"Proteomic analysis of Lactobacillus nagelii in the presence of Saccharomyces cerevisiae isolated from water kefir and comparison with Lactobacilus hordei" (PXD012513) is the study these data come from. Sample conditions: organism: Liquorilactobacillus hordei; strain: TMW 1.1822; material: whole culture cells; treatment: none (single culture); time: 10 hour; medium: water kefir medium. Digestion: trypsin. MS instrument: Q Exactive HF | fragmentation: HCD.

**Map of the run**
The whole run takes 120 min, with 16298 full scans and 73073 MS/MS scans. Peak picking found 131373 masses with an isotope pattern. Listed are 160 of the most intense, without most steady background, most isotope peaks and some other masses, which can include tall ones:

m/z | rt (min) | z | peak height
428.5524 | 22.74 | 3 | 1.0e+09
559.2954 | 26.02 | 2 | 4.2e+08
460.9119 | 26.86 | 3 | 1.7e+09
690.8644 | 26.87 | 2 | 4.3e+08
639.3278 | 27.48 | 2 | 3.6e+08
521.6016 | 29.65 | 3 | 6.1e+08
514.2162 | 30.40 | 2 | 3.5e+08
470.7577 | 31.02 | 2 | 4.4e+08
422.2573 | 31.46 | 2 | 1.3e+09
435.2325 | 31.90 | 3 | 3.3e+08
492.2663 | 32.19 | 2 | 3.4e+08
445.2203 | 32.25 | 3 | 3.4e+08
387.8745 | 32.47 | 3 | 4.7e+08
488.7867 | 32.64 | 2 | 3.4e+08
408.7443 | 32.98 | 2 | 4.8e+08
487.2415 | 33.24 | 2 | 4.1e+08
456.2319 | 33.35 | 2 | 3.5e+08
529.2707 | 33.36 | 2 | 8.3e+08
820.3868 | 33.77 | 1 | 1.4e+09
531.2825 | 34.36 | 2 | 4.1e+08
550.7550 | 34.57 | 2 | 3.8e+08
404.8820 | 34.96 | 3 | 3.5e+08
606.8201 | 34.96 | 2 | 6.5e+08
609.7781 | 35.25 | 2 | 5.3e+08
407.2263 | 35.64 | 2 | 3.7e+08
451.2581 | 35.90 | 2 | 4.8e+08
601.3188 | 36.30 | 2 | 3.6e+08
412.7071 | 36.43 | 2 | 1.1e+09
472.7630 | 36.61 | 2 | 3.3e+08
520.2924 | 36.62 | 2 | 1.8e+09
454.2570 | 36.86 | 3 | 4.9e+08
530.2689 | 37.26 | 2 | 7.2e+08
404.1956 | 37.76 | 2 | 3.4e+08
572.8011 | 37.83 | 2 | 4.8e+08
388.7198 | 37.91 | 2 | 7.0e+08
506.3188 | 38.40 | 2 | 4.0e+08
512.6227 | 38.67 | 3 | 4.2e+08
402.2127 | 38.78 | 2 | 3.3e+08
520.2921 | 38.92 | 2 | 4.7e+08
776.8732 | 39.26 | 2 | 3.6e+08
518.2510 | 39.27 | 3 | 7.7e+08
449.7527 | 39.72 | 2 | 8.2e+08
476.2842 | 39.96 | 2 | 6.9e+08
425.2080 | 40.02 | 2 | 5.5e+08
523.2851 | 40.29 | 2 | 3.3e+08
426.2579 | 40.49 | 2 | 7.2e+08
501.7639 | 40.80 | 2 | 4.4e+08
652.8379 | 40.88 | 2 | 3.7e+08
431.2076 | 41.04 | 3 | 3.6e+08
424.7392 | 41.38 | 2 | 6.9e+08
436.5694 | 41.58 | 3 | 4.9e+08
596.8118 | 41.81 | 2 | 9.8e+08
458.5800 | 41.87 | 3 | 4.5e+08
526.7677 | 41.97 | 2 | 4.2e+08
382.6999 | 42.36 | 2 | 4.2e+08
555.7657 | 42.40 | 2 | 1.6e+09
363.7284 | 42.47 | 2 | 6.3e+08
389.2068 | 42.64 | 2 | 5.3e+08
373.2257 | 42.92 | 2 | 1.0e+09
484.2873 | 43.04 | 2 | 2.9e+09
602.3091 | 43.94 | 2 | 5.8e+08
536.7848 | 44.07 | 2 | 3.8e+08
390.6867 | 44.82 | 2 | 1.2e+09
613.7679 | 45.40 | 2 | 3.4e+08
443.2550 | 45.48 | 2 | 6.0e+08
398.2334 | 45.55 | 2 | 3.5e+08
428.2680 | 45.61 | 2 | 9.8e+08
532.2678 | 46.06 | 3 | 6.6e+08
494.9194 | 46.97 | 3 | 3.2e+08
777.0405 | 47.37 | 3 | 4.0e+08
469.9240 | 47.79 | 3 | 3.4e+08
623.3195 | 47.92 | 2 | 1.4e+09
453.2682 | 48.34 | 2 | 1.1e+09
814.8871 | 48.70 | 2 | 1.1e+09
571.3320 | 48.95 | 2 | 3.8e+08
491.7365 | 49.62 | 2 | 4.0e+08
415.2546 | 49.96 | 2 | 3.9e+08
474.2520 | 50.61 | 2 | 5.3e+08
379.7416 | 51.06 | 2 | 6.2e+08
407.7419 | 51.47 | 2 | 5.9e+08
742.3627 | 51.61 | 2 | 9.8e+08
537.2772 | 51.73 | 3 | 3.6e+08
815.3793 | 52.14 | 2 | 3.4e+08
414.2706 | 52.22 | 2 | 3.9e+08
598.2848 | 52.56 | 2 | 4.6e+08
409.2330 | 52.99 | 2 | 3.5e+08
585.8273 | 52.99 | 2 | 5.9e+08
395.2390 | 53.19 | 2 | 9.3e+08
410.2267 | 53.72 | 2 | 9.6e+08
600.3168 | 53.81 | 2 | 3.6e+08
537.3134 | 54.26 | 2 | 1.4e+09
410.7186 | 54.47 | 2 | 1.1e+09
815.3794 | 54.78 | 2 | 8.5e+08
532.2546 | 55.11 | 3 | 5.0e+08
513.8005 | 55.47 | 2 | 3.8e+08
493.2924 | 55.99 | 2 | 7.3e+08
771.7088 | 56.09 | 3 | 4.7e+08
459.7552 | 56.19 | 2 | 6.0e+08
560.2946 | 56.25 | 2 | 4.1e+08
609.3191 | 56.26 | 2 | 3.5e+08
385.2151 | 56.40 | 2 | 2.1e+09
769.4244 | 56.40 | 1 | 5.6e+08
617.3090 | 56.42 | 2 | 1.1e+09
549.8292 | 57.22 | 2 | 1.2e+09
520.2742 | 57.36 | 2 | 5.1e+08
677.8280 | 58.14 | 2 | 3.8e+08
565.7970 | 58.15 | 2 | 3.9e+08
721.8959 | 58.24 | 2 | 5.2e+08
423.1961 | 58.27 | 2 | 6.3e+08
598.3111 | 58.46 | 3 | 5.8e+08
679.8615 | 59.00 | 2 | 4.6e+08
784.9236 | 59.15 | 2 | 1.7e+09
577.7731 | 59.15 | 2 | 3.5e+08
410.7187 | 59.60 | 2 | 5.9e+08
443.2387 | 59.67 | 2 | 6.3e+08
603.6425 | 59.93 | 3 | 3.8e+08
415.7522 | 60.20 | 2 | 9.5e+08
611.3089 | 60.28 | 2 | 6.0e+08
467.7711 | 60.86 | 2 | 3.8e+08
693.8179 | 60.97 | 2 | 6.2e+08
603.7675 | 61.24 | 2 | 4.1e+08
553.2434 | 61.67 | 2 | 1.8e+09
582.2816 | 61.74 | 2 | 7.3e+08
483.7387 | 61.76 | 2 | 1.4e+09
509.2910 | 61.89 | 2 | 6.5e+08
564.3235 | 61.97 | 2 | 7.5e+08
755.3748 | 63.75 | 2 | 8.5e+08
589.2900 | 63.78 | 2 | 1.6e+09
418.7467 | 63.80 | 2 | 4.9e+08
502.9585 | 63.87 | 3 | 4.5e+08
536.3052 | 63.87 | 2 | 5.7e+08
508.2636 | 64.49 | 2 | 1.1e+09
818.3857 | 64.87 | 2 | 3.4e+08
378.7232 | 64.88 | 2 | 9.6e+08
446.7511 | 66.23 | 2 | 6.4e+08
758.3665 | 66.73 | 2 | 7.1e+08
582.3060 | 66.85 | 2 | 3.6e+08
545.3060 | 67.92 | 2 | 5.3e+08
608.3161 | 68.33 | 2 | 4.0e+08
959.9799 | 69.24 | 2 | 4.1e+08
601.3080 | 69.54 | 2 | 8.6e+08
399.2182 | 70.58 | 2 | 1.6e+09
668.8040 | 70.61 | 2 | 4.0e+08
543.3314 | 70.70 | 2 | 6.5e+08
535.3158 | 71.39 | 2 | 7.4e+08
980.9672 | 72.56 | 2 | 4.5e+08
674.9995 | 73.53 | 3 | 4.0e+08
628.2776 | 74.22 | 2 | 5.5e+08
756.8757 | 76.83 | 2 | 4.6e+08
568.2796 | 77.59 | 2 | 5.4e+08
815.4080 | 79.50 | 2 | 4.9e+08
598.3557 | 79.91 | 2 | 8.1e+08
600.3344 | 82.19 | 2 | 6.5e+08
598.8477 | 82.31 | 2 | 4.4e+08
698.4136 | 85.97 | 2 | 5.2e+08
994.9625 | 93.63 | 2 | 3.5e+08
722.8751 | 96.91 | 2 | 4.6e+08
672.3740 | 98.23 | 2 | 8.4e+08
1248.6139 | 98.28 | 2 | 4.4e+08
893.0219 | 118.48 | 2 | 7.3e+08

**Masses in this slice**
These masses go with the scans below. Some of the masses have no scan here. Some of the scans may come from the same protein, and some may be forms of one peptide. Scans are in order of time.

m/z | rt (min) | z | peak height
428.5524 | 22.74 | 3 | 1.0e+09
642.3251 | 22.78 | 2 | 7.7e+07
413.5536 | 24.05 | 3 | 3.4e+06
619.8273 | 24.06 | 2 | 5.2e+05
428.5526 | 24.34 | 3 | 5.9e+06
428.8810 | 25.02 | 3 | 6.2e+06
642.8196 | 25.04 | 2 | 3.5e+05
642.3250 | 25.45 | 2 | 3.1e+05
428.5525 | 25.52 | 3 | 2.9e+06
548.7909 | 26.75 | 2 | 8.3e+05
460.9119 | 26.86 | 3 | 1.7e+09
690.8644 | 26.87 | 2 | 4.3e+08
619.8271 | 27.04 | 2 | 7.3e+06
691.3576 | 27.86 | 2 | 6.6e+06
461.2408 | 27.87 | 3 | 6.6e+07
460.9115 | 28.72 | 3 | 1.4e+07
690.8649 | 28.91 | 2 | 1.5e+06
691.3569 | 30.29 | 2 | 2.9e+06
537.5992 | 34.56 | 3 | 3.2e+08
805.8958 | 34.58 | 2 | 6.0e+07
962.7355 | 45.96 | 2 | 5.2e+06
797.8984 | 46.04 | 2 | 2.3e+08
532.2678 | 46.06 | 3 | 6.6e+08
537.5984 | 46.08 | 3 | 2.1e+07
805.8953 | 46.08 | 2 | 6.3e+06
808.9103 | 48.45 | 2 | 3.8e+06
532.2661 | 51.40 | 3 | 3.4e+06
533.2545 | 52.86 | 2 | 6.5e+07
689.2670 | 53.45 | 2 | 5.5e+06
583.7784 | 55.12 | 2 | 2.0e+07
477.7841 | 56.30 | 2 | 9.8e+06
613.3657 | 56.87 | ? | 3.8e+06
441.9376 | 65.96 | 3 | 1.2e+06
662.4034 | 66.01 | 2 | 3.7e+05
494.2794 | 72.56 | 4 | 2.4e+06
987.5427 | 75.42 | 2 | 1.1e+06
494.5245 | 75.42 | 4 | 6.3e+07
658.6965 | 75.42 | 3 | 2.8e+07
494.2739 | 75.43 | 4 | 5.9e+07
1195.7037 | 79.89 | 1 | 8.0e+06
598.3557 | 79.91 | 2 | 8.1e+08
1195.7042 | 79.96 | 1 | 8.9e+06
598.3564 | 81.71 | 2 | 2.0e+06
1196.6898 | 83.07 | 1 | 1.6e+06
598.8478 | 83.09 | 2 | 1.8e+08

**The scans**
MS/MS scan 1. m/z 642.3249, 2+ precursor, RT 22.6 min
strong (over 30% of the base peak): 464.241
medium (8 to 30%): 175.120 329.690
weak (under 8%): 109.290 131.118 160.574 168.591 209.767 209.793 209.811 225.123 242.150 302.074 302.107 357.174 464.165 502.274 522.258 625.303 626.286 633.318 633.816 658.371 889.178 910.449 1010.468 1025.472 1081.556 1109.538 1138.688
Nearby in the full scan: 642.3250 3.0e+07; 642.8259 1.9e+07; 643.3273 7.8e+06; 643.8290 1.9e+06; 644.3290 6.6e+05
Match: LQDGPDRGGNVR
Confidence in the match: 0.99
Alternative assignments: none
Ion assignments: y1 = 175.120, y5 = 502.274, y6 = 658.371, y6²⁺ = 329.690, y9²⁺ = 464.241, b2 = 242.150, b3 = 357.174, b6 = 626.286, b10 = 1010.468, b11 = 1109.538, y9-NH3 = 910.449, y10-NH3 = 1025.472, b2-NH3 = 225.123, p-H2O²⁺ = 633.318, p-NH3²⁺ = 633.816

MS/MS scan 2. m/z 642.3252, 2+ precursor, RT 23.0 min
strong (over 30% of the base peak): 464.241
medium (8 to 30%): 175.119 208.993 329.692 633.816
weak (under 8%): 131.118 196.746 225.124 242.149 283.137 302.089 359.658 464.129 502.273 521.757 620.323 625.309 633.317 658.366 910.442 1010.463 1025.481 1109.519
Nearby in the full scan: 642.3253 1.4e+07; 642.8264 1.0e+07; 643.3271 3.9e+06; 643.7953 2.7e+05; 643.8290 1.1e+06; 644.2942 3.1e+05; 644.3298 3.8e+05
Same precursor as scan 1 and at about the same time. Shared peaks include scan 1's b2, b10, b11, y1, y5, y6, y6²⁺ and y9²⁺.
Match: LQDGPDRGGNVR
Confidence in the match: 0.99
Alternative assignments: none
Ion assignments: y1 = 175.119, y5 = 502.273, y6 = 658.366, y6²⁺ = 329.692, y9²⁺ = 464.241, y10²⁺ = 521.757, b2 = 242.149, b10 = 1010.463, b11 = 1109.519, y9-NH3 = 910.442, y10-NH3 = 1025.481, b2-NH3 = 225.124, p-H2O²⁺ = 633.317, p-NH3²⁺ = 633.816

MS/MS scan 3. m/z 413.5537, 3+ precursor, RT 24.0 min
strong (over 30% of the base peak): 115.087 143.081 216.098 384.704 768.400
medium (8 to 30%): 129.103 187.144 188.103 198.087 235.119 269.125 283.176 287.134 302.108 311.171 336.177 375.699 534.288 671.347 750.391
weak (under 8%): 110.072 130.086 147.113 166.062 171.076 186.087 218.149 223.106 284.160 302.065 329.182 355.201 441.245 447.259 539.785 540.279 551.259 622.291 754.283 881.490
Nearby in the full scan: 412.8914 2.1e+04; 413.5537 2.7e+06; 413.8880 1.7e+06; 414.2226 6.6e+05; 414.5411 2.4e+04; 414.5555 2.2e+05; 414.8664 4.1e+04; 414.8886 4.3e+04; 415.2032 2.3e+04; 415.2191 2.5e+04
Match: AANTIPHSTGAAK
Confidence in the match: 0.99
Alternative assignments: none
Ion assignments: y1 = 147.113, y2 = 218.149, y5 = 447.259, y6 = 534.288, y7 = 671.347, y7²⁺ = 336.177, y8 = 768.400, y8²⁺ = 384.704, y9 = 881.490, y9²⁺ = 441.245, b2 = 143.081, y1-H2O = 129.103, y1-NH3 = 130.086, y4-NH3 = 329.182, y8-H2O = 750.391, y8-H2O²⁺ = 375.699, y11-H2O²⁺ = 539.785, y11-NH3²⁺ = 540.279, a2 = 115.087, AN internal = 186.087, NT-CO internal = 188.103, NT-H2O internal = 198.087, NT internal = 216.098, PH internal = 235.119, ANT-H2O internal = 269.125, ANT internal = 287.134, PHSTGA internal = 551.259, Imm-H = 110.072

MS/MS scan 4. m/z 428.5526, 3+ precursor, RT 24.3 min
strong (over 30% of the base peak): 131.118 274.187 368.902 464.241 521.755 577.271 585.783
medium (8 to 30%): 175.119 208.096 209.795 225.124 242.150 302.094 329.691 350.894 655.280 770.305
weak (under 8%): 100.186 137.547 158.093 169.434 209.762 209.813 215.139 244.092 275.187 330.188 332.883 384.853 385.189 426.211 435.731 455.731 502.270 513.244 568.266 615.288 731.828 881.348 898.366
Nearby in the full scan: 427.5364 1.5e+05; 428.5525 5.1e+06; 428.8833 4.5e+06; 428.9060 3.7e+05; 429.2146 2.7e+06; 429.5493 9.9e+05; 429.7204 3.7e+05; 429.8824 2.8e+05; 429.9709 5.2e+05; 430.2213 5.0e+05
The same neutral mass as scan 2, at another charge. Recurring here: that scan's b2, y1, y5, y6²⁺, y9²⁺ and y10²⁺.
Match: LQDGPDRGGNVR
Confidence in the match: 0.99
Alternative assignments: none
Ion assignments: y1 = 175.119, y2 = 274.187, y5 = 502.270, y6²⁺ = 329.691, y8²⁺ = 435.731, y9²⁺ = 464.241, y10²⁺ = 521.755, y11²⁺ = 585.783, b2 = 242.150, y1-NH3 = 158.093, y9-NH3²⁺ = 455.731, y10-NH3²⁺ = 513.244, y11-NH3²⁺ = 577.271, b2-NH3 = 225.124, QD internal = 244.092, GPDR internal = 426.211

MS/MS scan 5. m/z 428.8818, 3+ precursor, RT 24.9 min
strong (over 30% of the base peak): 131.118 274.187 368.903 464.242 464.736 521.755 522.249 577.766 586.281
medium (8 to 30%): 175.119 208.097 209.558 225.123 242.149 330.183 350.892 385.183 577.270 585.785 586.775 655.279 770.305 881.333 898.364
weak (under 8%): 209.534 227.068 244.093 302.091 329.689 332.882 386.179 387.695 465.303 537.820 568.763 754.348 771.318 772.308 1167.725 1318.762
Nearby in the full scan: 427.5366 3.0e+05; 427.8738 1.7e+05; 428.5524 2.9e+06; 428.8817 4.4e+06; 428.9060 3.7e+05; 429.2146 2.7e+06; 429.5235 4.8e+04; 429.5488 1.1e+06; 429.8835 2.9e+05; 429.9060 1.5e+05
Against scan 4, this peptide measures about 0.99 Da heavier. Recurring here: scan 4's b2, y1 and y2. Moved by the same mass, divided by the ion's charge: that scan's y6²⁺ to 330.183, y9²⁺ to 464.736, y10²⁺ to 522.249, y11²⁺ to 586.281.
Match: LQDGPDRGGN[+0.9840]VR
Confidence in the match: 0.98
Alternative assignments: none
Ion assignments: y1 = 175.119, y2 = 274.187, y6²⁺ = 330.183, y7²⁺ = 387.695, y9²⁺ = 464.736, y10²⁺ = 522.249, y11²⁺ = 586.281, b2 = 242.149, y11-H2O²⁺ = 577.270, y11-NH3²⁺ = 577.766, b2-NH3 = 225.123, QD internal = 244.093, DRGG internal = 386.179

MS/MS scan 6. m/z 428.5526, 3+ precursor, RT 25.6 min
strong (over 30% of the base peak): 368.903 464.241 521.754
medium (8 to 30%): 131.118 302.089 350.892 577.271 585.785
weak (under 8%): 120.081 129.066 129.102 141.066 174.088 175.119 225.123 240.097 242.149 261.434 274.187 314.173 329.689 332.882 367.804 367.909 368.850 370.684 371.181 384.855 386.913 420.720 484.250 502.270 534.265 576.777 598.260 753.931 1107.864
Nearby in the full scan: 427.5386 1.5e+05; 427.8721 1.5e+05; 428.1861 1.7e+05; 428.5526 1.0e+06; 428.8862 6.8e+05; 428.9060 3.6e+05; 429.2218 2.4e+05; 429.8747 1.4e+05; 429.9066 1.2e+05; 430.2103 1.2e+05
Same precursor as scan 4. Shared peaks include that scan's b2, y1, y2, y5, y6²⁺, y9²⁺, y10²⁺ and y11²⁺.
Match: LQDGPDRGGNVR
Confidence in the match: 0.99
Alternative assignments: none
Ion assignments: y1 = 175.119, y2 = 274.187, y5 = 502.270, y6²⁺ = 329.689, y9²⁺ = 464.241, y10²⁺ = 521.754, y11²⁺ = 585.785, b2 = 242.149, y11-H2O²⁺ = 576.777, y11-NH3²⁺ = 577.271, b2-NH3 = 225.123

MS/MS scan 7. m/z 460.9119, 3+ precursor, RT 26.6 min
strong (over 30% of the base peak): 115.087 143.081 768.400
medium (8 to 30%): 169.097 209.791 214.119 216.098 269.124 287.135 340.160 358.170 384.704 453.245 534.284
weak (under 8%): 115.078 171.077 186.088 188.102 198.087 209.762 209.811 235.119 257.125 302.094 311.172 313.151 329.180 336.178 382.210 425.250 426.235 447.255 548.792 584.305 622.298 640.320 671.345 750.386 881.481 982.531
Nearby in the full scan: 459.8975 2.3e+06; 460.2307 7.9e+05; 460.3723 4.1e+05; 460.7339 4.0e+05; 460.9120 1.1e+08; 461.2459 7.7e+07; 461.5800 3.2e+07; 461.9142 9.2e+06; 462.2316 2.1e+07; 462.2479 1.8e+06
Relative to scan 3, this peptide measures about 142.07 Da heavier. Recurring here: that scan's b2, y5, y6, y7, y7²⁺, y8, y8²⁺ and y9.
Match: AAAANTIPHSTGAAK
Confidence in the match: 0.99
Alternative assignments: none
Ion assignments: y5 = 447.255, y6 = 534.284, y7 = 671.345, y7²⁺ = 336.178, y8 = 768.400, y8²⁺ = 384.704, y9 = 881.481, y10 = 982.531, y11²⁺ = 548.792, y12²⁺ = 584.305, b2 = 143.081, b3 = 214.119, y4-NH3 = 329.180, y8-H2O = 750.386, a2 = 115.087, AN internal = 186.088, NT-CO internal = 188.102, NT-H2O internal = 198.087, NT internal = 216.098, PH internal = 235.119, AAN internal = 257.125, ANT-H2O internal = 269.124, ANT internal = 287.135, AANT internal = 358.170, NTIP internal = 426.235

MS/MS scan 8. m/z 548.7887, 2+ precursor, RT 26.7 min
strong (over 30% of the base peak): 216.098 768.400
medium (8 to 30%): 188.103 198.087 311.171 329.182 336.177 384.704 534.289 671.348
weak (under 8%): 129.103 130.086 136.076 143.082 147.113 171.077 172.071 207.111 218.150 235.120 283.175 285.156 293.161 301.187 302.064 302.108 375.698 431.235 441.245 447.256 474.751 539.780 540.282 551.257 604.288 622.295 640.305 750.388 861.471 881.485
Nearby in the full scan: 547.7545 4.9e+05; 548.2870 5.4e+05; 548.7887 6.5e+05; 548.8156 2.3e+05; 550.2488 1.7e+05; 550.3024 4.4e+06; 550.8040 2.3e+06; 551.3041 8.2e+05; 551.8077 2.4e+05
Compared with scan 3, this peptide measures about 142.08 Da lighter. Recurring here: that scan's y5, y6, y7, y7²⁺, y8, y8²⁺, y9 and y9²⁺.
Match: NTIPHSTGAAK
Confidence in the match: 0.99
Alternative assignments: none
Ion assignments: y1 = 147.113, y2 = 218.150, y5 = 447.256, y6 = 534.289, y7 = 671.348, y7²⁺ = 336.177, y8 = 768.400, y8²⁺ = 384.704, y9 = 881.485, y9²⁺ = 441.245, b2 = 216.098, b3 = 329.182, y1-H2O = 129.103, y1-NH3 = 130.086, y8-H2O = 750.388, y8-H2O²⁺ = 375.698, b2-H2O = 198.087, b3-H2O = 311.171, a2 = 188.103, a3 = 301.187, p-H2O²⁺ = 539.780, p-NH3²⁺ = 540.282, AA internal = 143.082, PH internal = 235.120, PHSTGA internal = 551.257

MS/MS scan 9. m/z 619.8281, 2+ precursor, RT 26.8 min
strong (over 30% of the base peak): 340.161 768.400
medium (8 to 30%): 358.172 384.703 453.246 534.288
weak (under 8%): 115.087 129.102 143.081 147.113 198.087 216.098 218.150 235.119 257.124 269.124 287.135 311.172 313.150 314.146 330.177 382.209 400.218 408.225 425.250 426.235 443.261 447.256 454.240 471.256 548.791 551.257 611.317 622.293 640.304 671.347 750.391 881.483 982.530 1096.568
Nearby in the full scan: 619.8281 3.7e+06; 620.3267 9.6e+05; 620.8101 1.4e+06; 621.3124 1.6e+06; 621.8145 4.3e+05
Same neutral mass as scan 3, in a different charge state, but 3 min later. Shared peaks include scan 3's y1, y2, y5, y6, y7, y8, y8²⁺ and y9.
Match: AANTIPHSTGAAK
Confidence in the match: 0.99
Alternative assignments: none
Ion assignments: y1 = 147.113, y2 = 218.150, y5 = 447.256, y6 = 534.288, y7 = 671.347, y8 = 768.400, y8²⁺ = 384.703, y9 = 881.483, y10 = 982.530, y11 = 1096.568, y11²⁺ = 548.791, b2 = 143.081, b3 = 257.124, b4 = 358.172, b5 = 471.256, y1-H2O = 129.102, y8-H2O = 750.391, b4-H2O = 340.161, b5-H2O = 453.246, a2 = 115.087, a4 = 330.177, a5 = 443.261, p-NH3²⁺ = 611.317, NT-H2O internal = 198.087, NT internal = 216.098, PH internal = 235.119, ANT-H2O internal = 269.124, ANT internal = 287.135, ANTI internal = 400.218, NTIP internal = 426.235, PHSTGA internal = 551.257

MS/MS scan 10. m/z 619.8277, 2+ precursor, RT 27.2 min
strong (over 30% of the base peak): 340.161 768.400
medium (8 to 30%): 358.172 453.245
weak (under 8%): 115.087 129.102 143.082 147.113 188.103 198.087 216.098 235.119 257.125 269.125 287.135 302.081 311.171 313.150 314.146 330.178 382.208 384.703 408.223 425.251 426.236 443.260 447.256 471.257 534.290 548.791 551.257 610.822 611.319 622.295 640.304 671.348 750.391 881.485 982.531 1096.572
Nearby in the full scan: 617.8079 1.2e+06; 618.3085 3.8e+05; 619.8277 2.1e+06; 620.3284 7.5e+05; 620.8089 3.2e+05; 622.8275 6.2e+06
Same precursor as scan 9 and at about the same time. Shared peaks include that scan's y6, y7, y8, y8²⁺, y9, y10, y11 and y11²⁺.
Match: AANTIPHSTGAAK
Confidence in the match: 0.99
Alternative assignments: none
Ion assignments: y1 = 147.113, y5 = 447.256, y6 = 534.290, y7 = 671.348, y8 = 768.400, y8²⁺ = 384.703, y9 = 881.485, y10 = 982.531, y11 = 1096.572, y11²⁺ = 548.791, b2 = 143.082, b3 = 257.125, b4 = 358.172, b5 = 471.257, y1-H2O = 129.102, y8-H2O = 750.391, b4-H2O = 340.161, b5-H2O = 453.245, a2 = 115.087, a4 = 330.178, a5 = 443.260, p-H2O²⁺ = 610.822, p-NH3²⁺ = 611.319, NT-CO internal = 188.103, NT-H2O internal = 198.087, NT internal = 216.098, PH internal = 235.119, ANT-H2O internal = 269.125, ANT internal = 287.135, NTIP internal = 426.236, PHSTGA internal = 551.257

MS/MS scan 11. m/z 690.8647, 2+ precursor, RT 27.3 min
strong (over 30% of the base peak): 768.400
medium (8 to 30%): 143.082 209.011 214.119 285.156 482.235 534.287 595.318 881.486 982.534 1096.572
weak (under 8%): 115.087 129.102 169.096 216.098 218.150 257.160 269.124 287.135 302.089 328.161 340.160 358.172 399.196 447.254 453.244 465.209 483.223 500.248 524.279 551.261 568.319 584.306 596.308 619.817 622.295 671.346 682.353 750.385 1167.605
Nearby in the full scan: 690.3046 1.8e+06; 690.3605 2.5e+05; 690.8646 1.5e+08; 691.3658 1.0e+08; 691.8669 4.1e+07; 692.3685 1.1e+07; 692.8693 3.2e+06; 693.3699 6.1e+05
The same neutral mass as scan 7, in a different charge state. Recurring here: that scan's b3, y5, y6, y7, y8, y9, y10 and y12²⁺.
Match: AAAANTIPHSTGAAK
Confidence in the match: 0.99
Alternative assignments: none
Ion assignments: y2 = 218.150, y5 = 447.254, y6 = 534.287, y7 = 671.346, y8 = 768.400, y9 = 881.486, y10 = 982.534, y11 = 1096.572, y12 = 1167.605, y12²⁺ = 584.306, y13²⁺ = 619.817, b2 = 143.082, b3 = 214.119, b4 = 285.156, b5 = 399.196, b6 = 500.248, y1-H2O = 129.102, y8-H2O = 750.385, b6-H2O = 482.235, b6-NH3 = 483.223, b7-H2O = 595.318, b7-NH3 = 596.308, a2 = 115.087, a4 = 257.160, p-NH3²⁺ = 682.353, NT internal = 216.098, ANT-H2O internal = 269.124, ANT internal = 287.135, AAAN internal = 328.161, AANT internal = 358.172

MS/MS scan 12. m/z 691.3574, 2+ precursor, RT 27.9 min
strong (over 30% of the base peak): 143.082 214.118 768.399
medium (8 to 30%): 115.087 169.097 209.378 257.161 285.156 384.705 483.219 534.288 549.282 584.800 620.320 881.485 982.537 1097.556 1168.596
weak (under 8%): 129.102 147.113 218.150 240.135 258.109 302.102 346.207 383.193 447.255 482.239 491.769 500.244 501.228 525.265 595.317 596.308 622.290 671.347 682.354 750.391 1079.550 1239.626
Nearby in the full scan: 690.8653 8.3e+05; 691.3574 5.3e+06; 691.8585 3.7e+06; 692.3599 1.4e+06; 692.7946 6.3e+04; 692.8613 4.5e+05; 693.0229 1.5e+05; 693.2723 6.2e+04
Against scan 11, this peptide measures about 0.99 Da heavier. The peaks in common include scan 11's b4, y2, y5, y6, y7, y8, y9 and y10. Moved by the same mass, divided by the ion's charge: that scan's b6 to 501.228, y11 to 1097.556, y12 to 1168.596, y12²⁺ to 584.800, y13²⁺ to 620.320.
Match: AAAAN[+0.9840]TIPHSTGAAK
Confidence in the match: 0.99
Alternative assignments: none
Ion assignments: y1 = 147.113, y2 = 218.150, y4 = 346.207, y5 = 447.255, y6 = 534.288, y7 = 671.347, y8 = 768.399, y8²⁺ = 384.705, y9 = 881.485, y10 = 982.537, y10²⁺ = 491.769, y11 = 1097.556, y11²⁺ = 549.282, y12 = 1168.596, y12²⁺ = 584.800, y13 = 1239.626, y13²⁺ = 620.320, b2 = 143.082, b3 = 214.118, b4 = 285.156, b6 = 501.228, y1-H2O = 129.102, y8-H2O = 750.391, y11-H2O = 1079.550, b6-H2O = 483.219, b7-H2O = 596.308, a2 = 115.087, a4 = 257.161, p-H2O²⁺ = 682.354, AAN[+0.9840] internal = 258.109

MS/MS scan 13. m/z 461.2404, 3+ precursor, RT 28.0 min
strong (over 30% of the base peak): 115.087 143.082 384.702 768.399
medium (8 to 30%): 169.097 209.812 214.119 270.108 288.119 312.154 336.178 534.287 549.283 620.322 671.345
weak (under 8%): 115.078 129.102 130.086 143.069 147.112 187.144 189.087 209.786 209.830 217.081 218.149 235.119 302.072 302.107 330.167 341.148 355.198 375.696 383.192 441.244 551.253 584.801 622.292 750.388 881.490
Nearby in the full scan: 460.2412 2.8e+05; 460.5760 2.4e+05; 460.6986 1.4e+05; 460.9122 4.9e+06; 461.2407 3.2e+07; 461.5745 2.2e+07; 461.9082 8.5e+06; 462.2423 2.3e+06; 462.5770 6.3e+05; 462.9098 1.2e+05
The same neutral mass as scan 12, at another charge and at about the same time. The peaks in common include that scan's y6, y7, y8, y8²⁺, y9, y11²⁺, y12²⁺ and y13²⁺.
Match: AAAAN[+0.9840]TIPHSTGAAK
Confidence in the match: 0.98
Alternative assignments: none
Ion assignments: y1 = 147.112, y2 = 218.149, y6 = 534.287, y7 = 671.345, y7²⁺ = 336.178, y8 = 768.399, y8²⁺ = 384.702, y9 = 881.490, y9²⁺ = 441.244, y11²⁺ = 549.283, y12²⁺ = 584.801, y13²⁺ = 620.322, b2 = 143.082, b3 = 214.119, y1-H2O = 129.102, y1-NH3 = 130.086, y8-H2O = 750.388, y8-H2O²⁺ = 375.696, a2 = 115.087, ST internal = 189.087, N[+0.9840]T internal = 217.081, PH internal = 235.119, AN[+0.9840]T-H2O internal = 270.108, AN[+0.9840]T internal = 288.119, N[+0.9840]TI-H2O internal = 312.154, N[+0.9840]TI internal = 330.167, PHSTGA internal = 551.253

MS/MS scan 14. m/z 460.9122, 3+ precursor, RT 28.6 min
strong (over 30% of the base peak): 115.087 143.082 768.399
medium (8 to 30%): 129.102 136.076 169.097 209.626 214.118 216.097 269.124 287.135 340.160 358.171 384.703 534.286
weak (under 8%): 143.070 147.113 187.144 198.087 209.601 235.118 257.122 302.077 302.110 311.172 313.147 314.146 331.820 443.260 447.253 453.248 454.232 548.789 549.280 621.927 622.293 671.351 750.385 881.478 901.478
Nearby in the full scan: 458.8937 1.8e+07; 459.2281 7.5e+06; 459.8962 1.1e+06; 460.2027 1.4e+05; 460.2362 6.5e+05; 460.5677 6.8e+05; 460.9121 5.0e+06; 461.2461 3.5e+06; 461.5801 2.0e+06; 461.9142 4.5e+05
Same neutral mass as scan 11, at another charge. Recurring here: that scan's b2, b3, y5, y6, y7, y8 and y9.
Match: AAAANTIPHSTGAAK
Confidence in the match: 0.99
Alternative assignments: none
Ion assignments: y1 = 147.113, y5 = 447.253, y6 = 534.286, y7 = 671.351, y8 = 768.399, y8²⁺ = 384.703, y9 = 881.478, y11²⁺ = 548.789, b2 = 143.082, b3 = 214.118, y1-H2O = 129.102, y8-H2O = 750.385, a2 = 115.087, NT-H2O internal = 198.087, NT internal = 216.097, PH internal = 235.118, AAN internal = 257.122, ANT-H2O internal = 269.124, ANT internal = 287.135, AANT internal = 358.171

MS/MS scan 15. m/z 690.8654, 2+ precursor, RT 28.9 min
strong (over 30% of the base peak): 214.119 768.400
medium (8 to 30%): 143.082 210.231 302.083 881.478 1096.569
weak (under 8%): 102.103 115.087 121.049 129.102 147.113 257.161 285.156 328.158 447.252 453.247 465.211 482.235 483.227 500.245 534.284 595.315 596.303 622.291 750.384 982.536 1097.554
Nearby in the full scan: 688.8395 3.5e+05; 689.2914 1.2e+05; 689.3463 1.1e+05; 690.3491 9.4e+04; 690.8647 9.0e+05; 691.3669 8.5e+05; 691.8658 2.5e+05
Same precursor as scan 11, but 2 min later. Recurring here: that scan's b4, b6, y5, y6, y8, y9, y10 and y11.
Match: AAAANTIPHSTGAAK
Confidence in the match: 0.99
Alternative assignments: none
Ion assignments: y1 = 147.113, y5 = 447.252, y6 = 534.284, y8 = 768.400, y9 = 881.478, y10 = 982.536, y11 = 1096.569, b2 = 143.082, b3 = 214.119, b4 = 285.156, b6 = 500.245, y1-H2O = 129.102, y8-H2O = 750.384, b6-H2O = 482.235, b6-NH3 = 483.227, b7-H2O = 595.315, b7-NH3 = 596.303, a2 = 115.087, a4 = 257.161

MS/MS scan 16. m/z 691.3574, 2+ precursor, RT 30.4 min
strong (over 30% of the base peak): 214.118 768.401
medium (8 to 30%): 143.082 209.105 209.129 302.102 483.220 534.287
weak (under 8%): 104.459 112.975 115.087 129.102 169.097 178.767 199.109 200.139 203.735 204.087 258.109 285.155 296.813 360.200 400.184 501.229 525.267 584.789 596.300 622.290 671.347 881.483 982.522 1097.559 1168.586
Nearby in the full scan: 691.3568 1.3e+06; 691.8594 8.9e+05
The same precursor as scan 12, but 2 min later. The peaks in common include scan 12's b6, y6, y7, y8, y9, y10, y11 and y12.
Match: AAAAN[+0.9840]TIPHSTGAAK
Confidence in the match: 0.99
Alternative assignments: none
Ion assignments: y6 = 534.287, y7 = 671.347, y8 = 768.401, y9 = 881.483, y10 = 982.522, y11 = 1097.559, y12 = 1168.586, b2 = 143.082, b3 = 214.118, b4 = 285.155, b5 = 400.184, b6 = 501.229, y1-H2O = 129.102, y2-H2O = 200.139, b6-H2O = 483.220, b7-H2O = 596.300, a2 = 115.087, AAN[+0.9840] internal = 258.109

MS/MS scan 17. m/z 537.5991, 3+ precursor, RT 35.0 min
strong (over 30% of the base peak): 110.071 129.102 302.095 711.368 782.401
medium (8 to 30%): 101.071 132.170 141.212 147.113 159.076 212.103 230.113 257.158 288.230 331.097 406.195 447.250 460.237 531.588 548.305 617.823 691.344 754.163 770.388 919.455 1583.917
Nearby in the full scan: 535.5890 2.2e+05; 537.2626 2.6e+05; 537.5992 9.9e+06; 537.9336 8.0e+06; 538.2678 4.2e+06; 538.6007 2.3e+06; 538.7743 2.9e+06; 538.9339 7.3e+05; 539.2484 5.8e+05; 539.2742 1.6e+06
Match: AGTM[+15.9949]TTIHAYTATQK
Confidence in the match: 0.99
Alternative assignments: none
Ion assignments: y1 = 147.113, y4 = 447.250, y5 = 548.305, y6 = 711.368, y7 = 782.401, y8 = 919.455, y8²⁺ = 460.237, y11²⁺ = 617.823, y12²⁺ = 691.344, y14²⁺ = 770.388, b3 = 230.113, y1-H2O = 129.102, b3-H2O = 212.103, b8-H2O²⁺ = 406.195, a2 = 101.071, p-H2O³⁺ = 531.588, GT internal = 159.076, Imm-H = 110.071

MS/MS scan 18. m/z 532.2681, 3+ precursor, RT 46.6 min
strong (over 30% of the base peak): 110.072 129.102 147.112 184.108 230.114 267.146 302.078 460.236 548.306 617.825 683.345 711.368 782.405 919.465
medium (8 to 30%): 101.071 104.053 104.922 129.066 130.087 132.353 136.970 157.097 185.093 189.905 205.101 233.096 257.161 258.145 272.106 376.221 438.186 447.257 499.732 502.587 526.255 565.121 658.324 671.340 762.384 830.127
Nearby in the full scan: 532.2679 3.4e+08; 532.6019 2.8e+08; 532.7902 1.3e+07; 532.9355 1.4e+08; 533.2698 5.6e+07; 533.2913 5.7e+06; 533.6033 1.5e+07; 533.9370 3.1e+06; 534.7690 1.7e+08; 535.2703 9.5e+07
Compared with scan 17, this peptide measures about 15.99 Da lighter. Shared peaks include that scan's y1, y4, y5, y6, y7, y8, y8²⁺ and y11²⁺. Shifted by that mass, divided by the ion's charge: that scan's y12²⁺ to 683.345, y14²⁺ to 762.384.
Match: AGTMTTIHAYTATQK
Confidence in the match: 0.99
Alternative assignments: none
Ion assignments: y1 = 147.112, y3 = 376.221, y4 = 447.257, y5 = 548.306, y6 = 711.368, y7 = 782.405, y8 = 919.465, y8²⁺ = 460.236, y11²⁺ = 617.825, y12²⁺ = 683.345, y14²⁺ = 762.384, b2 = 129.066, b3 = 230.114, y1-H2O = 129.102, y1-NH3 = 130.087, y2-H2O = 257.161, y2-NH3 = 258.145, b7-H2O = 658.324, a2 = 101.071, TM-CO internal = 205.101, TM internal = 233.096, Imm-M = 104.053, Imm-H = 110.072

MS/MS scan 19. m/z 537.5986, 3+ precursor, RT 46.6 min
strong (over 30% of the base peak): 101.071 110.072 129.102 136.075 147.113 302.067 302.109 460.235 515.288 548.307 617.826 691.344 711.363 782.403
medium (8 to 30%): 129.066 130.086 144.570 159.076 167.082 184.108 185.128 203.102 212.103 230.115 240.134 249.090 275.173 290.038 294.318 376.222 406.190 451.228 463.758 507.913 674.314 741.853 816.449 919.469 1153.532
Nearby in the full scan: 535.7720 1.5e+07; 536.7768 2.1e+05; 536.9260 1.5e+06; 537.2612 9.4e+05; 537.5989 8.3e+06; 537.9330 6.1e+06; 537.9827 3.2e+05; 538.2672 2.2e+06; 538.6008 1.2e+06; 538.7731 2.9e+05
The same precursor as scan 17, but 12 min later. Shared peaks include that scan's y1, y5, y6, y7, y8, y8²⁺, y11²⁺ and y12²⁺.
Match: AGTM[+15.9949]TTIHAYTATQK
Confidence in the match: 0.99
Alternative assignments: none
Ion assignments: y1 = 147.113, y2 = 275.173, y3 = 376.222, y5 = 548.307, y6 = 711.363, y7 = 782.403, y8 = 919.469, y8²⁺ = 460.235, y11²⁺ = 617.826, y12²⁺ = 691.344, y13²⁺ = 741.853, b2 = 129.066, b3 = 230.115, y1-H2O = 129.102, y1-NH3 = 130.086, y8-H2O²⁺ = 451.228, b3-H2O = 212.103, b7-H2O = 674.314, b8-H2O²⁺ = 406.190, a2 = 101.071, GT internal = 159.076, TT internal = 203.102, TM[+15.9949] internal = 249.090, Imm-H = 110.072, Imm-Y = 136.075

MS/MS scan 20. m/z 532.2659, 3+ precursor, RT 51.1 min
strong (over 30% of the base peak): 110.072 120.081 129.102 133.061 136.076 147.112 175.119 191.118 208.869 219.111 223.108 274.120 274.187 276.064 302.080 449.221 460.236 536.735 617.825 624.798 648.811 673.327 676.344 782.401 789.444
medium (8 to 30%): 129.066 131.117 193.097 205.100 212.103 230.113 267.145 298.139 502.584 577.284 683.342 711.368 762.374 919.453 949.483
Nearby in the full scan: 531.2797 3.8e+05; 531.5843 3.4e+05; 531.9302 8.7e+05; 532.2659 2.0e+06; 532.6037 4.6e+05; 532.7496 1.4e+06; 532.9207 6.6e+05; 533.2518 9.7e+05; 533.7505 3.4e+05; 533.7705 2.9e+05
Same precursor as scan 18, but 4 min later. Recurring here: that scan's y1, y6, y7, y8, y8²⁺, y11²⁺, y12²⁺ and y14²⁺.
Match: AGTMTTIHAYTATQK
Confidence in the match: 0.99
Alternative assignments: none
Ion assignments: y1 = 147.112, y6 = 711.368, y7 = 782.401, y8 = 919.453, y8²⁺ = 460.236, y11²⁺ = 617.825, y12²⁺ = 683.342, y14²⁺ = 762.374, b2 = 129.066, b3 = 230.113, b7 = 676.344, y1-H2O = 129.102, b3-H2O = 212.103, Imm-H = 110.072, Imm-Y = 136.076

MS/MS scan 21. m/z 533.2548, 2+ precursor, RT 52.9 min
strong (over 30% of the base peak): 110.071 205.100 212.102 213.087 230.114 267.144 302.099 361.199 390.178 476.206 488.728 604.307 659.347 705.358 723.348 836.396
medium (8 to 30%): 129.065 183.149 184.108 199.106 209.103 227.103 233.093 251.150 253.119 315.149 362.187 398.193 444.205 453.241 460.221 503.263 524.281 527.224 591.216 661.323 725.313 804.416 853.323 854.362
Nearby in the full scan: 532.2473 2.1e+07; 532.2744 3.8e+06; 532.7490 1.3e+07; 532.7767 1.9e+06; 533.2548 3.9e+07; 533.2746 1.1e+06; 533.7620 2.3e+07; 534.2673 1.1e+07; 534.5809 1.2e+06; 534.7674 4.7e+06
Compared with scan 20, this peptide measures about 529.28 Da lighter. Shared peaks include scan 20's b2 and b3. Moved by the same mass: scan 20's y7 to 253.119 (y2 here), y8 to 390.178 (y3 here).
Match: AGTMTTIHAY
Confidence in the match: 0.99
Alternative assignments: none
Ion assignments: y2 = 253.119, y3 = 390.178, y4 = 503.263, y5 = 604.307, y6 = 705.358, y7 = 836.396, b2 = 129.065, b3 = 230.114, y8-H2O²⁺ = 460.221, y9-H2O²⁺ = 488.728, b3-H2O = 212.102, b8-H2O²⁺ = 398.193, TM-CO internal = 205.100, HA internal = 209.103, TM internal = 233.093, IH internal = 251.150, Imm-H = 110.071

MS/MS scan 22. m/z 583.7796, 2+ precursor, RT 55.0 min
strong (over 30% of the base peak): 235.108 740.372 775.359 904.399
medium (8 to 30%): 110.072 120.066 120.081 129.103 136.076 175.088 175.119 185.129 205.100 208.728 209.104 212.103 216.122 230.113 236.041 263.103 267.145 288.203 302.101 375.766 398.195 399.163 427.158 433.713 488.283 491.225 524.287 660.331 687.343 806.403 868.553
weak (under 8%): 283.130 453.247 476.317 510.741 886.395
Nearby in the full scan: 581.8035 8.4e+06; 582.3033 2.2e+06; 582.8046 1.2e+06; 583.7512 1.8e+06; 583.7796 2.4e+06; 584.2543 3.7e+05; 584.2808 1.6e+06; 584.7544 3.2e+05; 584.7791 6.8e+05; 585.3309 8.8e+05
Relative to scan 21, the neutral mass is about 101.05 Da heavier. The peaks in common include scan 21's b3. Moved by the same mass: that scan's y3 to 491.225 (y4 here), y6 to 806.403 (y7 here).
Match: AGTMTTIHAYT
Confidence in the match: 0.99
Alternative assignments: none
Ion assignments: y1 = 120.066, y2 = 283.130, y4 = 491.225, y7 = 806.403, b3 = 230.113, y6-H2O = 687.343, y9-H2O²⁺ = 510.741, b3-H2O = 212.103, b8-H2O²⁺ = 398.195, b9-H2O²⁺ = 433.713, TTIH internal = 453.247, Imm-H = 110.072, Imm-Y = 136.076

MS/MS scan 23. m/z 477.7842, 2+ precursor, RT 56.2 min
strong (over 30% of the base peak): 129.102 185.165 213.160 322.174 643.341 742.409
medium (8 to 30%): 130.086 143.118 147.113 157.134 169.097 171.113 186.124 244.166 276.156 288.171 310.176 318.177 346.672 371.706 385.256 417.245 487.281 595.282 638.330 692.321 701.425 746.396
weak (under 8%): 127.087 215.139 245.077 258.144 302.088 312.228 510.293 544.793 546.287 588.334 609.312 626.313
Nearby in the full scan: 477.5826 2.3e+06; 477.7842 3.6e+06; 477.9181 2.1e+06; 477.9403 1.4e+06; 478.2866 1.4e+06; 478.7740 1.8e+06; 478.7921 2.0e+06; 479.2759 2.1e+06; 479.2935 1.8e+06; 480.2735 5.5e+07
Match: LVVPEVNGK
Confidence in the match: 0.99
Alternative assignments: none
Ion assignments: y1 = 147.113, y3 = 318.177, y4 = 417.245, y5 = 546.287, y6 = 643.341, y6²⁺ = 322.174, y7 = 742.409, y7²⁺ = 371.706, b2 = 213.160, b3 = 312.228, y1-H2O = 129.102, y1-NH3 = 130.086, y2-H2O = 186.124, y6-NH3 = 626.313, a2 = 185.165

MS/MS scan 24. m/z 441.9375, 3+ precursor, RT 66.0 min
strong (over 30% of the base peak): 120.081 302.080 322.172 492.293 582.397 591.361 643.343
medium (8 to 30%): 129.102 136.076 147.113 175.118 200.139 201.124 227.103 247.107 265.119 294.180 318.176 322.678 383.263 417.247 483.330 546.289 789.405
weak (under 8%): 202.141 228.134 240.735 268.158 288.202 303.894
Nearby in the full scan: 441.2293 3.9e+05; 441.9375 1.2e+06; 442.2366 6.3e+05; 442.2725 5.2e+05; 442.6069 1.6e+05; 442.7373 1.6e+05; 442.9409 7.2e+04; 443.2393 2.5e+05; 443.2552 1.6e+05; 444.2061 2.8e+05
Against scan 23, this peptide measures about 369.24 Da heavier. Shared peaks include scan 23's y1, y3, y4, y5, y6 and y6²⁺. Shifted by that mass: that scan's b2 to 582.397 (b6 here).
Match: KALGLVVPEVNGK
Confidence in the match: 0.99
Alternative assignments: none
Ion assignments: y1 = 147.113, y3 = 318.176, y4 = 417.247, y5 = 546.289, y6 = 643.343, y6²⁺ = 322.172, b2 = 200.139, b5 = 483.330, b6 = 582.397, y1-H2O = 129.102, PE internal = 227.103, LGLV internal = 383.263

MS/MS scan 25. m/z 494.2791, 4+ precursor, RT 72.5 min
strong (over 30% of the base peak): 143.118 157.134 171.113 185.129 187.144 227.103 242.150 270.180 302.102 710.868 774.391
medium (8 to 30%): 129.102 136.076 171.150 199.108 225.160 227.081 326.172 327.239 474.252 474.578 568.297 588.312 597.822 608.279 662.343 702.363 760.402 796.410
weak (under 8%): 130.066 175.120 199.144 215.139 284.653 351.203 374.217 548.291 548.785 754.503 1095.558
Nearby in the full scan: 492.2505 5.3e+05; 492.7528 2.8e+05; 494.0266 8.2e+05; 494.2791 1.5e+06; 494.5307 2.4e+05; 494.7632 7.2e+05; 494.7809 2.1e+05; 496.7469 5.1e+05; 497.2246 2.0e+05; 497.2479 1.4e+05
Match: ALGLVVPEVNGKLDGHAQR at M+1
Confidence in the match: 0.99
Alternative assignments: none
Ion assignments: y1 = 175.120, y3 = 374.217, y5 = 568.297, y5²⁺ = 284.653, y7 = 796.410, y10 = 1095.558, y10²⁺ = 548.291, y11²⁺ = 597.822, y12²⁺ = 662.343, y13²⁺ = 710.868, y13³⁺ = 474.252, y14²⁺ = 760.402, b2 = 185.129, b3 = 242.150, y13-NH3²⁺ = 702.363, a2 = 157.134, LG-CO internal = 143.118, LG internal = 171.113, VV-CO internal = 171.150, PE-CO internal = 199.108, VV internal = 199.144, PE internal = 227.103, GLV internal = 270.180, VPE internal = 326.172

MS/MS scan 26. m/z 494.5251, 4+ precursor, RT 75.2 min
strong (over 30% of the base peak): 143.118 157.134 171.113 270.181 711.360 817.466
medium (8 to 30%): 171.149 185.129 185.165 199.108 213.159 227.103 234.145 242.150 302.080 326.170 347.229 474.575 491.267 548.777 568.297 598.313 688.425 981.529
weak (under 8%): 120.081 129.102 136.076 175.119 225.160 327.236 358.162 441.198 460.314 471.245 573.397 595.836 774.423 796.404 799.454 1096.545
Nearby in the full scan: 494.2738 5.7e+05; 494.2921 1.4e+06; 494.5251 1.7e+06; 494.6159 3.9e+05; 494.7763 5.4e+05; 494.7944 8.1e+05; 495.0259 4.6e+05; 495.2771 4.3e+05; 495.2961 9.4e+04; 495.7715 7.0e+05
Match: ALGLVVPEVN[+0.9840]GKLDGHAQR at M+1
Confidence in the match: 0.70
Alternative assignments: none
Ion assignments: y1 = 175.119, y5 = 568.297, y7 = 796.404, y9 = 981.529, y9²⁺ = 491.267, y10 = 1096.545, y10²⁺ = 548.777, y11²⁺ = 598.313, y13²⁺ = 711.360, y13³⁺ = 474.575, b2 = 185.129, b3 = 242.150, a2 = 157.134, GLV internal = 270.181, VPE internal = 326.170, PEVN[+0.9840] internal = 441.198

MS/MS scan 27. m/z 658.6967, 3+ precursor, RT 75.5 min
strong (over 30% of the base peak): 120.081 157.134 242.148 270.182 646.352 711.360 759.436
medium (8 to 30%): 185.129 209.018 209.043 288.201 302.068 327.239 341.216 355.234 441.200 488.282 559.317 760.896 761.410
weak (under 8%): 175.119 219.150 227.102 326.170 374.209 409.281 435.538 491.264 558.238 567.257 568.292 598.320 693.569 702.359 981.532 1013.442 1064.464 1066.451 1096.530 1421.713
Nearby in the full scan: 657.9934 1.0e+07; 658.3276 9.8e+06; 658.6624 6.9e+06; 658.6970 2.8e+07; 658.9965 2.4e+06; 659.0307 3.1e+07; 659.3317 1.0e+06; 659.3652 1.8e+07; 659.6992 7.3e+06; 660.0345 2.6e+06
Match: ALGLVVPEVN[+0.9840]GKLDGHAQR
Confidence in the match: 0.98
Alternative assignments: none
Ion assignments: y1 = 175.119, y3 = 374.209, y5 = 568.292, y9 = 981.532, y9²⁺ = 491.264, y11²⁺ = 598.320, y13 = 1421.713, y13²⁺ = 711.360, y14²⁺ = 760.896, b2 = 185.129, b3 = 242.148, b4 = 355.234, y13-H2O²⁺ = 702.359, a2 = 157.134, a4 = 327.239, GLV internal = 270.182, VPE internal = 326.170, LVVP internal = 409.281, PEVN[+0.9840] internal = 441.200

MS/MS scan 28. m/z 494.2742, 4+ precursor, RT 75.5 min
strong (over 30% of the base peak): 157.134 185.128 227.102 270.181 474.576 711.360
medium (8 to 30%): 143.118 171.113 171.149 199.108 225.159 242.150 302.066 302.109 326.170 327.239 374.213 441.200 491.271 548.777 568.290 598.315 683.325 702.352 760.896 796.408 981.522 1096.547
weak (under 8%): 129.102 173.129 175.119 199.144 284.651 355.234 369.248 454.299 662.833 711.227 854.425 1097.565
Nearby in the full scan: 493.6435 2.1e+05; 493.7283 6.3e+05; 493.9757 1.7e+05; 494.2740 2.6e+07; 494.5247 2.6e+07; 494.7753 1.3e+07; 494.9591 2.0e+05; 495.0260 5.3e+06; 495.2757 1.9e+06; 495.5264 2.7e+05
The same neutral mass as scan 27, at another charge and at about the same time. Shared peaks include scan 27's b4, y1, y3, y5, y9, y11²⁺, y13²⁺ and y14²⁺.
Match: ALGLVVPEVN[+0.9840]GKLDGHAQR
Confidence in the match: 0.99
Alternative assignments: none
Ion assignments: y1 = 175.119, y3 = 374.213, y5 = 568.290, y5²⁺ = 284.651, y6 = 683.325, y7 = 796.408, y9 = 981.522, y10 = 1096.547, y10²⁺ = 548.777, y11²⁺ = 598.315, y12²⁺ = 662.833, y13²⁺ = 711.360, y13³⁺ = 474.576, y14²⁺ = 760.896, b2 = 185.128, b3 = 242.150, b4 = 355.234, b5 = 454.299, y13-H2O²⁺ = 702.352, a2 = 157.134, a4 = 327.239, LG-CO internal = 143.118, LG internal = 171.113, VV-CO internal = 171.149, PE-CO internal = 199.108, VV internal = 199.144, PE internal = 227.102, GLV internal = 270.181, VPE internal = 326.170, GLVV internal = 369.248, PEVN[+0.9840] internal = 441.200

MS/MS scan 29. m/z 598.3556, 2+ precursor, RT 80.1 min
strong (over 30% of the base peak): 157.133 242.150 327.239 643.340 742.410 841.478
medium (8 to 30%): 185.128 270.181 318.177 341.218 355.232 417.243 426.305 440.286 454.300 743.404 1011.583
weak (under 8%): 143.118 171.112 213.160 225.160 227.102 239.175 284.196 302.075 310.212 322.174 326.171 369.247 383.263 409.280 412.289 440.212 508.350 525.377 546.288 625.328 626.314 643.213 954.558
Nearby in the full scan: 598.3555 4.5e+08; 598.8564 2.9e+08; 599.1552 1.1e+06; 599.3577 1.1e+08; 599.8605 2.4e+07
Compared with scan 24, this peptide measures about 128.09 Da lighter. The peaks in common include that scan's y3, y4, y5, y6 and y6²⁺. Shifted by that mass: that scan's b5 to 355.232 (b4 here), b6 to 454.300 (b5 here).
Match: ALGLVVPEVNGK
Confidence in the match: 0.99
Alternative assignments: none
Ion assignments: y3 = 318.177, y4 = 417.243, y5 = 546.288, y6 = 643.340, y6²⁺ = 322.174, y7 = 742.410, y8 = 841.478, y9 = 954.558, y10 = 1011.583, b2 = 185.128, b3 = 242.150, b4 = 355.232, b5 = 454.300, y6-H2O = 625.328, y6-NH3 = 626.314, a2 = 157.133, a4 = 327.239, a5 = 426.305, LG-CO internal = 143.118, LG internal = 171.112, LV internal = 213.160, PE internal = 227.102, GLV internal = 270.181, LGL internal = 284.196, VPE internal = 326.171, GLVV internal = 369.247, LGLV internal = 383.263, LVVP internal = 409.280, PEVN internal = 440.212

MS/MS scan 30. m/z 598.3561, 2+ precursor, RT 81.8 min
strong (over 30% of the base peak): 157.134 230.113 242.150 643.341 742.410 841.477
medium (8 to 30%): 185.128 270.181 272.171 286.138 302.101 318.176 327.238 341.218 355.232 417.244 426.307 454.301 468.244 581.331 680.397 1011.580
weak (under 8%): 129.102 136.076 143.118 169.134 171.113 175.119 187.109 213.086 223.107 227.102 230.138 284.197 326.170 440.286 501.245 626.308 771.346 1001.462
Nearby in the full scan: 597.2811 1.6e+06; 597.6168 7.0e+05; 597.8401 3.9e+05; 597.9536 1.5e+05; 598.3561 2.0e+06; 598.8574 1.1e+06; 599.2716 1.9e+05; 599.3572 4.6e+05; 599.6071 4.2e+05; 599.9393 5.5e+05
Same precursor as scan 29, but 2 min later. Recurring here: scan 29's b4, b5, y3, y4, y6, y7, y8 and y10.
Match: ALGLVVPEVNGK
Confidence in the match: 0.99
Alternative assignments: none
Ion assignments: y3 = 318.176, y4 = 417.244, y6 = 643.341, y7 = 742.410, y8 = 841.477, y10 = 1011.580, b2 = 185.128, b3 = 242.150, b4 = 355.232, b5 = 454.301, y1-H2O = 129.102, y2-NH3 = 187.109, y6-NH3 = 626.308, a2 = 157.134, a4 = 327.238, a5 = 426.307, LG-CO internal = 143.118, LG internal = 171.113, PE internal = 227.102, GLV internal = 270.181, LGL internal = 284.197, VPE internal = 326.170

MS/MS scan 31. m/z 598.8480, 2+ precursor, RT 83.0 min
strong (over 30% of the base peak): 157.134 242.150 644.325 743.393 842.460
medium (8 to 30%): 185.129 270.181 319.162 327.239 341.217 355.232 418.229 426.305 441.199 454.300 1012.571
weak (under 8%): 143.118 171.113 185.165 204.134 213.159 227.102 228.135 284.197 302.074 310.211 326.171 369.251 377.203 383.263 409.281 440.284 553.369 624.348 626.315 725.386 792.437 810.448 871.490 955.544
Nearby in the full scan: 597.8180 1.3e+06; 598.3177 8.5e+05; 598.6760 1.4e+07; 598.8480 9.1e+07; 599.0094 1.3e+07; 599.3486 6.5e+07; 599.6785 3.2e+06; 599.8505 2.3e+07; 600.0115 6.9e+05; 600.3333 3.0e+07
Against scan 30, this peptide measures about 0.98 Da heavier. The peaks in common include scan 30's b2, b3, b4 and b5. Shifted by that mass: that scan's y3 to 319.162, y4 to 418.229, y6 to 644.325, y7 to 743.393, y8 to 842.460.
Match: ALGLVVPEVN[+0.9840]GK
Confidence in the match: 0.99
Alternative assignments: none
Ion assignments: y2 = 204.134, y3 = 319.162, y4 = 418.229, y6 = 644.325, y7 = 743.393, y8 = 842.460, y9 = 955.544, y10 = 1012.571, b2 = 185.129, b3 = 242.150, b4 = 355.232, b5 = 454.300, b6 = 553.369, y6-H2O = 626.315, y7-H2O = 725.386, a2 = 157.134, a4 = 327.239, a5 = 426.305, LG-CO internal = 143.118, LG internal = 171.113, LV-CO internal = 185.165, LV internal = 213.159, PE internal = 227.102, GLV internal = 270.181, LGL internal = 284.197, VPE internal = 326.171, GLVV internal = 369.251, LGLV internal = 383.263, LVVP internal = 409.281, PEVN[+0.9840] internal = 441.199

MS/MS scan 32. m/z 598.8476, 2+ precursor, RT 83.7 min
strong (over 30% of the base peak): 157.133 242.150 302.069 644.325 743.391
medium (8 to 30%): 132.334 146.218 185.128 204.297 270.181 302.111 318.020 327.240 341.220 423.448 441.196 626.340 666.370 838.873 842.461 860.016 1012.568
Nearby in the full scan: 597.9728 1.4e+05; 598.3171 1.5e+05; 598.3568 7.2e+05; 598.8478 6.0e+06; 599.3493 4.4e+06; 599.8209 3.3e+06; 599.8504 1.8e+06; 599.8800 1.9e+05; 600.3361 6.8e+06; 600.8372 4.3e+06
Same precursor as scan 31. Recurring here: scan 31's b2, b3, y6, y7, y8 and y10.
Match: ALGLVVPEVN[+0.9840]GK
Confidence in the match: 0.75
Alternative assignments: none
Ion assignments: y6 = 644.325, y7 = 743.391, y8 = 842.461, y10 = 1012.568, b2 = 185.128, b3 = 242.150, a2 = 157.133, GLV internal = 270.181, PEVN[+0.9840] internal = 441.196

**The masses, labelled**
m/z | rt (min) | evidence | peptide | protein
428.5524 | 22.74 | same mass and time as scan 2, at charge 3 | LQDGPDRGGNVR | Glyceraldehyde-3-phosphate dehydrogenase (A0A3Q8CSH0)
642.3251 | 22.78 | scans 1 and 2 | LQDGPDRGGNVR | Glyceraldehyde-3-phosphate dehydrogenase (A0A3Q8CSH0)
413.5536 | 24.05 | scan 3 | AANTIPHSTGAAK | Glyceraldehyde-3-phosphate dehydrogenase (A0A3Q8CSH0)
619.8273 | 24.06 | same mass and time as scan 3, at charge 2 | AANTIPHSTGAAK | Glyceraldehyde-3-phosphate dehydrogenase (A0A3Q8CSH0)
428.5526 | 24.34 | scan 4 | LQDGPDRGGNVR | Glyceraldehyde-3-phosphate dehydrogenase (A0A3Q8CSH0)
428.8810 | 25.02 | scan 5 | LQDGPDRGGN[+0.9840]VR | Glyceraldehyde-3-phosphate dehydrogenase (A0A3Q8CSH0)
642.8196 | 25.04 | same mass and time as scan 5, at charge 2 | LQDGPDRGGN[+0.9840]VR | Glyceraldehyde-3-phosphate dehydrogenase (A0A3Q8CSH0)
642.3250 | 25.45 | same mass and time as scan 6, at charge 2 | LQDGPDRGGNVR | Glyceraldehyde-3-phosphate dehydrogenase (A0A3Q8CSH0)
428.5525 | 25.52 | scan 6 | LQDGPDRGGNVR | Glyceraldehyde-3-phosphate dehydrogenase (A0A3Q8CSH0)
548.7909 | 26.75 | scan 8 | NTIPHSTGAAK | Glyceraldehyde-3-phosphate dehydrogenase (A0A3Q8CSH0)
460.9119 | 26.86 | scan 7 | AAAANTIPHSTGAAK | Glyceraldehyde-3-phosphate dehydrogenase (A0A3Q8CSH0)
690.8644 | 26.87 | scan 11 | AAAANTIPHSTGAAK | Glyceraldehyde-3-phosphate dehydrogenase (A0A3Q8CSH0)
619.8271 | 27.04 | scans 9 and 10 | AANTIPHSTGAAK | Glyceraldehyde-3-phosphate dehydrogenase (A0A3Q8CSH0)
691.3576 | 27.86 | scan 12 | AAAAN[+0.9840]TIPHSTGAAK | Glyceraldehyde-3-phosphate dehydrogenase (A0A3Q8CSH0)
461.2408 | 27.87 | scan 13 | AAAAN[+0.9840]TIPHSTGAAK | Glyceraldehyde-3-phosphate dehydrogenase (A0A3Q8CSH0)
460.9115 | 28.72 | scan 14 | AAAANTIPHSTGAAK | Glyceraldehyde-3-phosphate dehydrogenase (A0A3Q8CSH0)
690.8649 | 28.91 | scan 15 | AAAANTIPHSTGAAK | Glyceraldehyde-3-phosphate dehydrogenase (A0A3Q8CSH0)
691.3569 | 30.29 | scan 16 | AAAAN[+0.9840]TIPHSTGAAK | Glyceraldehyde-3-phosphate dehydrogenase (A0A3Q8CSH0)
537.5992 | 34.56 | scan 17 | AGTM[+15.9949]TTIHAYTATQK | Glyceraldehyde-3-phosphate dehydrogenase (A0A3Q8CSH0)
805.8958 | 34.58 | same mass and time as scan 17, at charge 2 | AGTM[+15.9949]TTIHAYTATQK | Glyceraldehyde-3-phosphate dehydrogenase (A0A3Q8CSH0)
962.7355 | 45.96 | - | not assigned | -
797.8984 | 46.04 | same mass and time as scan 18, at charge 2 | AGTMTTIHAYTATQK | Glyceraldehyde-3-phosphate dehydrogenase (A0A3Q8CSH0)
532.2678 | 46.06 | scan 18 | AGTMTTIHAYTATQK | Glyceraldehyde-3-phosphate dehydrogenase (A0A3Q8CSH0)
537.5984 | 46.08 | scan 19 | AGTM[+15.9949]TTIHAYTATQK | Glyceraldehyde-3-phosphate dehydrogenase (A0A3Q8CSH0)
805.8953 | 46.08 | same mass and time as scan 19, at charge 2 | AGTM[+15.9949]TTIHAYTATQK | Glyceraldehyde-3-phosphate dehydrogenase (A0A3Q8CSH0)
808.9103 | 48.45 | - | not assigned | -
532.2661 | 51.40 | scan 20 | AGTMTTIHAYTATQK | Glyceraldehyde-3-phosphate dehydrogenase (A0A3Q8CSH0)
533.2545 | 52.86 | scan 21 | AGTMTTIHAY | Glyceraldehyde-3-phosphate dehydrogenase (A0A3Q8CSH0)
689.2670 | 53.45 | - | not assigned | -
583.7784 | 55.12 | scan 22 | AGTMTTIHAYT | Glyceraldehyde-3-phosphate dehydrogenase (A0A3Q8CSH0)
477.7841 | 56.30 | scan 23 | LVVPEVNGK | Glyceraldehyde-3-phosphate dehydrogenase (A0A3Q8CSH0)
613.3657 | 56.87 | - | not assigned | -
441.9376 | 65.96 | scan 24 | KALGLVVPEVNGK | Glyceraldehyde-3-phosphate dehydrogenase (A0A3Q8CSH0)
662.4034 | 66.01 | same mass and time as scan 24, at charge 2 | KALGLVVPEVNGK | Glyceraldehyde-3-phosphate dehydrogenase (A0A3Q8CSH0)
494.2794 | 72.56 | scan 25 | ALGLVVPEVNGKLDGHAQR at M+1 | Glyceraldehyde-3-phosphate dehydrogenase (A0A3Q8CSH0)
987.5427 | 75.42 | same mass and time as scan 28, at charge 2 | ALGLVVPEVN[+0.9840]GKLDGHAQR | Glyceraldehyde-3-phosphate dehydrogenase (A0A3Q8CSH0)
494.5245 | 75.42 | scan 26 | ALGLVVPEVN[+0.9840]GKLDGHAQR at M+1 (uncertain) | Glyceraldehyde-3-phosphate dehydrogenase (A0A3Q8CSH0), if the peptide is right
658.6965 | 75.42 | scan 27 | ALGLVVPEVN[+0.9840]GKLDGHAQR | Glyceraldehyde-3-phosphate dehydrogenase (A0A3Q8CSH0)
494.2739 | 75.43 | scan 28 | ALGLVVPEVN[+0.9840]GKLDGHAQR | Glyceraldehyde-3-phosphate dehydrogenase (A0A3Q8CSH0)
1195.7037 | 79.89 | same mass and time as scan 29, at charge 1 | ALGLVVPEVNGK | Glyceraldehyde-3-phosphate dehydrogenase (A0A3Q8CSH0)
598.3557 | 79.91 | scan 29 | ALGLVVPEVNGK | Glyceraldehyde-3-phosphate dehydrogenase (A0A3Q8CSH0)
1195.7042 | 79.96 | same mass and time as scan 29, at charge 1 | ALGLVVPEVNGK | Glyceraldehyde-3-phosphate dehydrogenase (A0A3Q8CSH0)
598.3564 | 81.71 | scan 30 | ALGLVVPEVNGK | Glyceraldehyde-3-phosphate dehydrogenase (A0A3Q8CSH0)
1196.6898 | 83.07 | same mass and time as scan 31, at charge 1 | ALGLVVPEVN[+0.9840]GK | Glyceraldehyde-3-phosphate dehydrogenase (A0A3Q8CSH0)
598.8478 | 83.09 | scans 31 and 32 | ALGLVVPEVN[+0.9840]GK | Glyceraldehyde-3-phosphate dehydrogenase (A0A3Q8CSH0)

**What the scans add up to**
- Scans 1, 2, 3, 4, 5, 6, 7, 8, 9, 10, 11, 12, 13, 14, 15, 16, 17, 18, 19, 20, 21, 22, 23, 24, 25, 27, 28, 29, 30 and 31: 11 peptides of Glyceraldehyde-3-phosphate dehydrogenase (BSQ49_03160, A0A3Q8CSH0, Liquorilactobacillus hordei). These scans cover residues 172-198 and 202-235 of its 337 residues. Scans 26 and 32 may belong here too.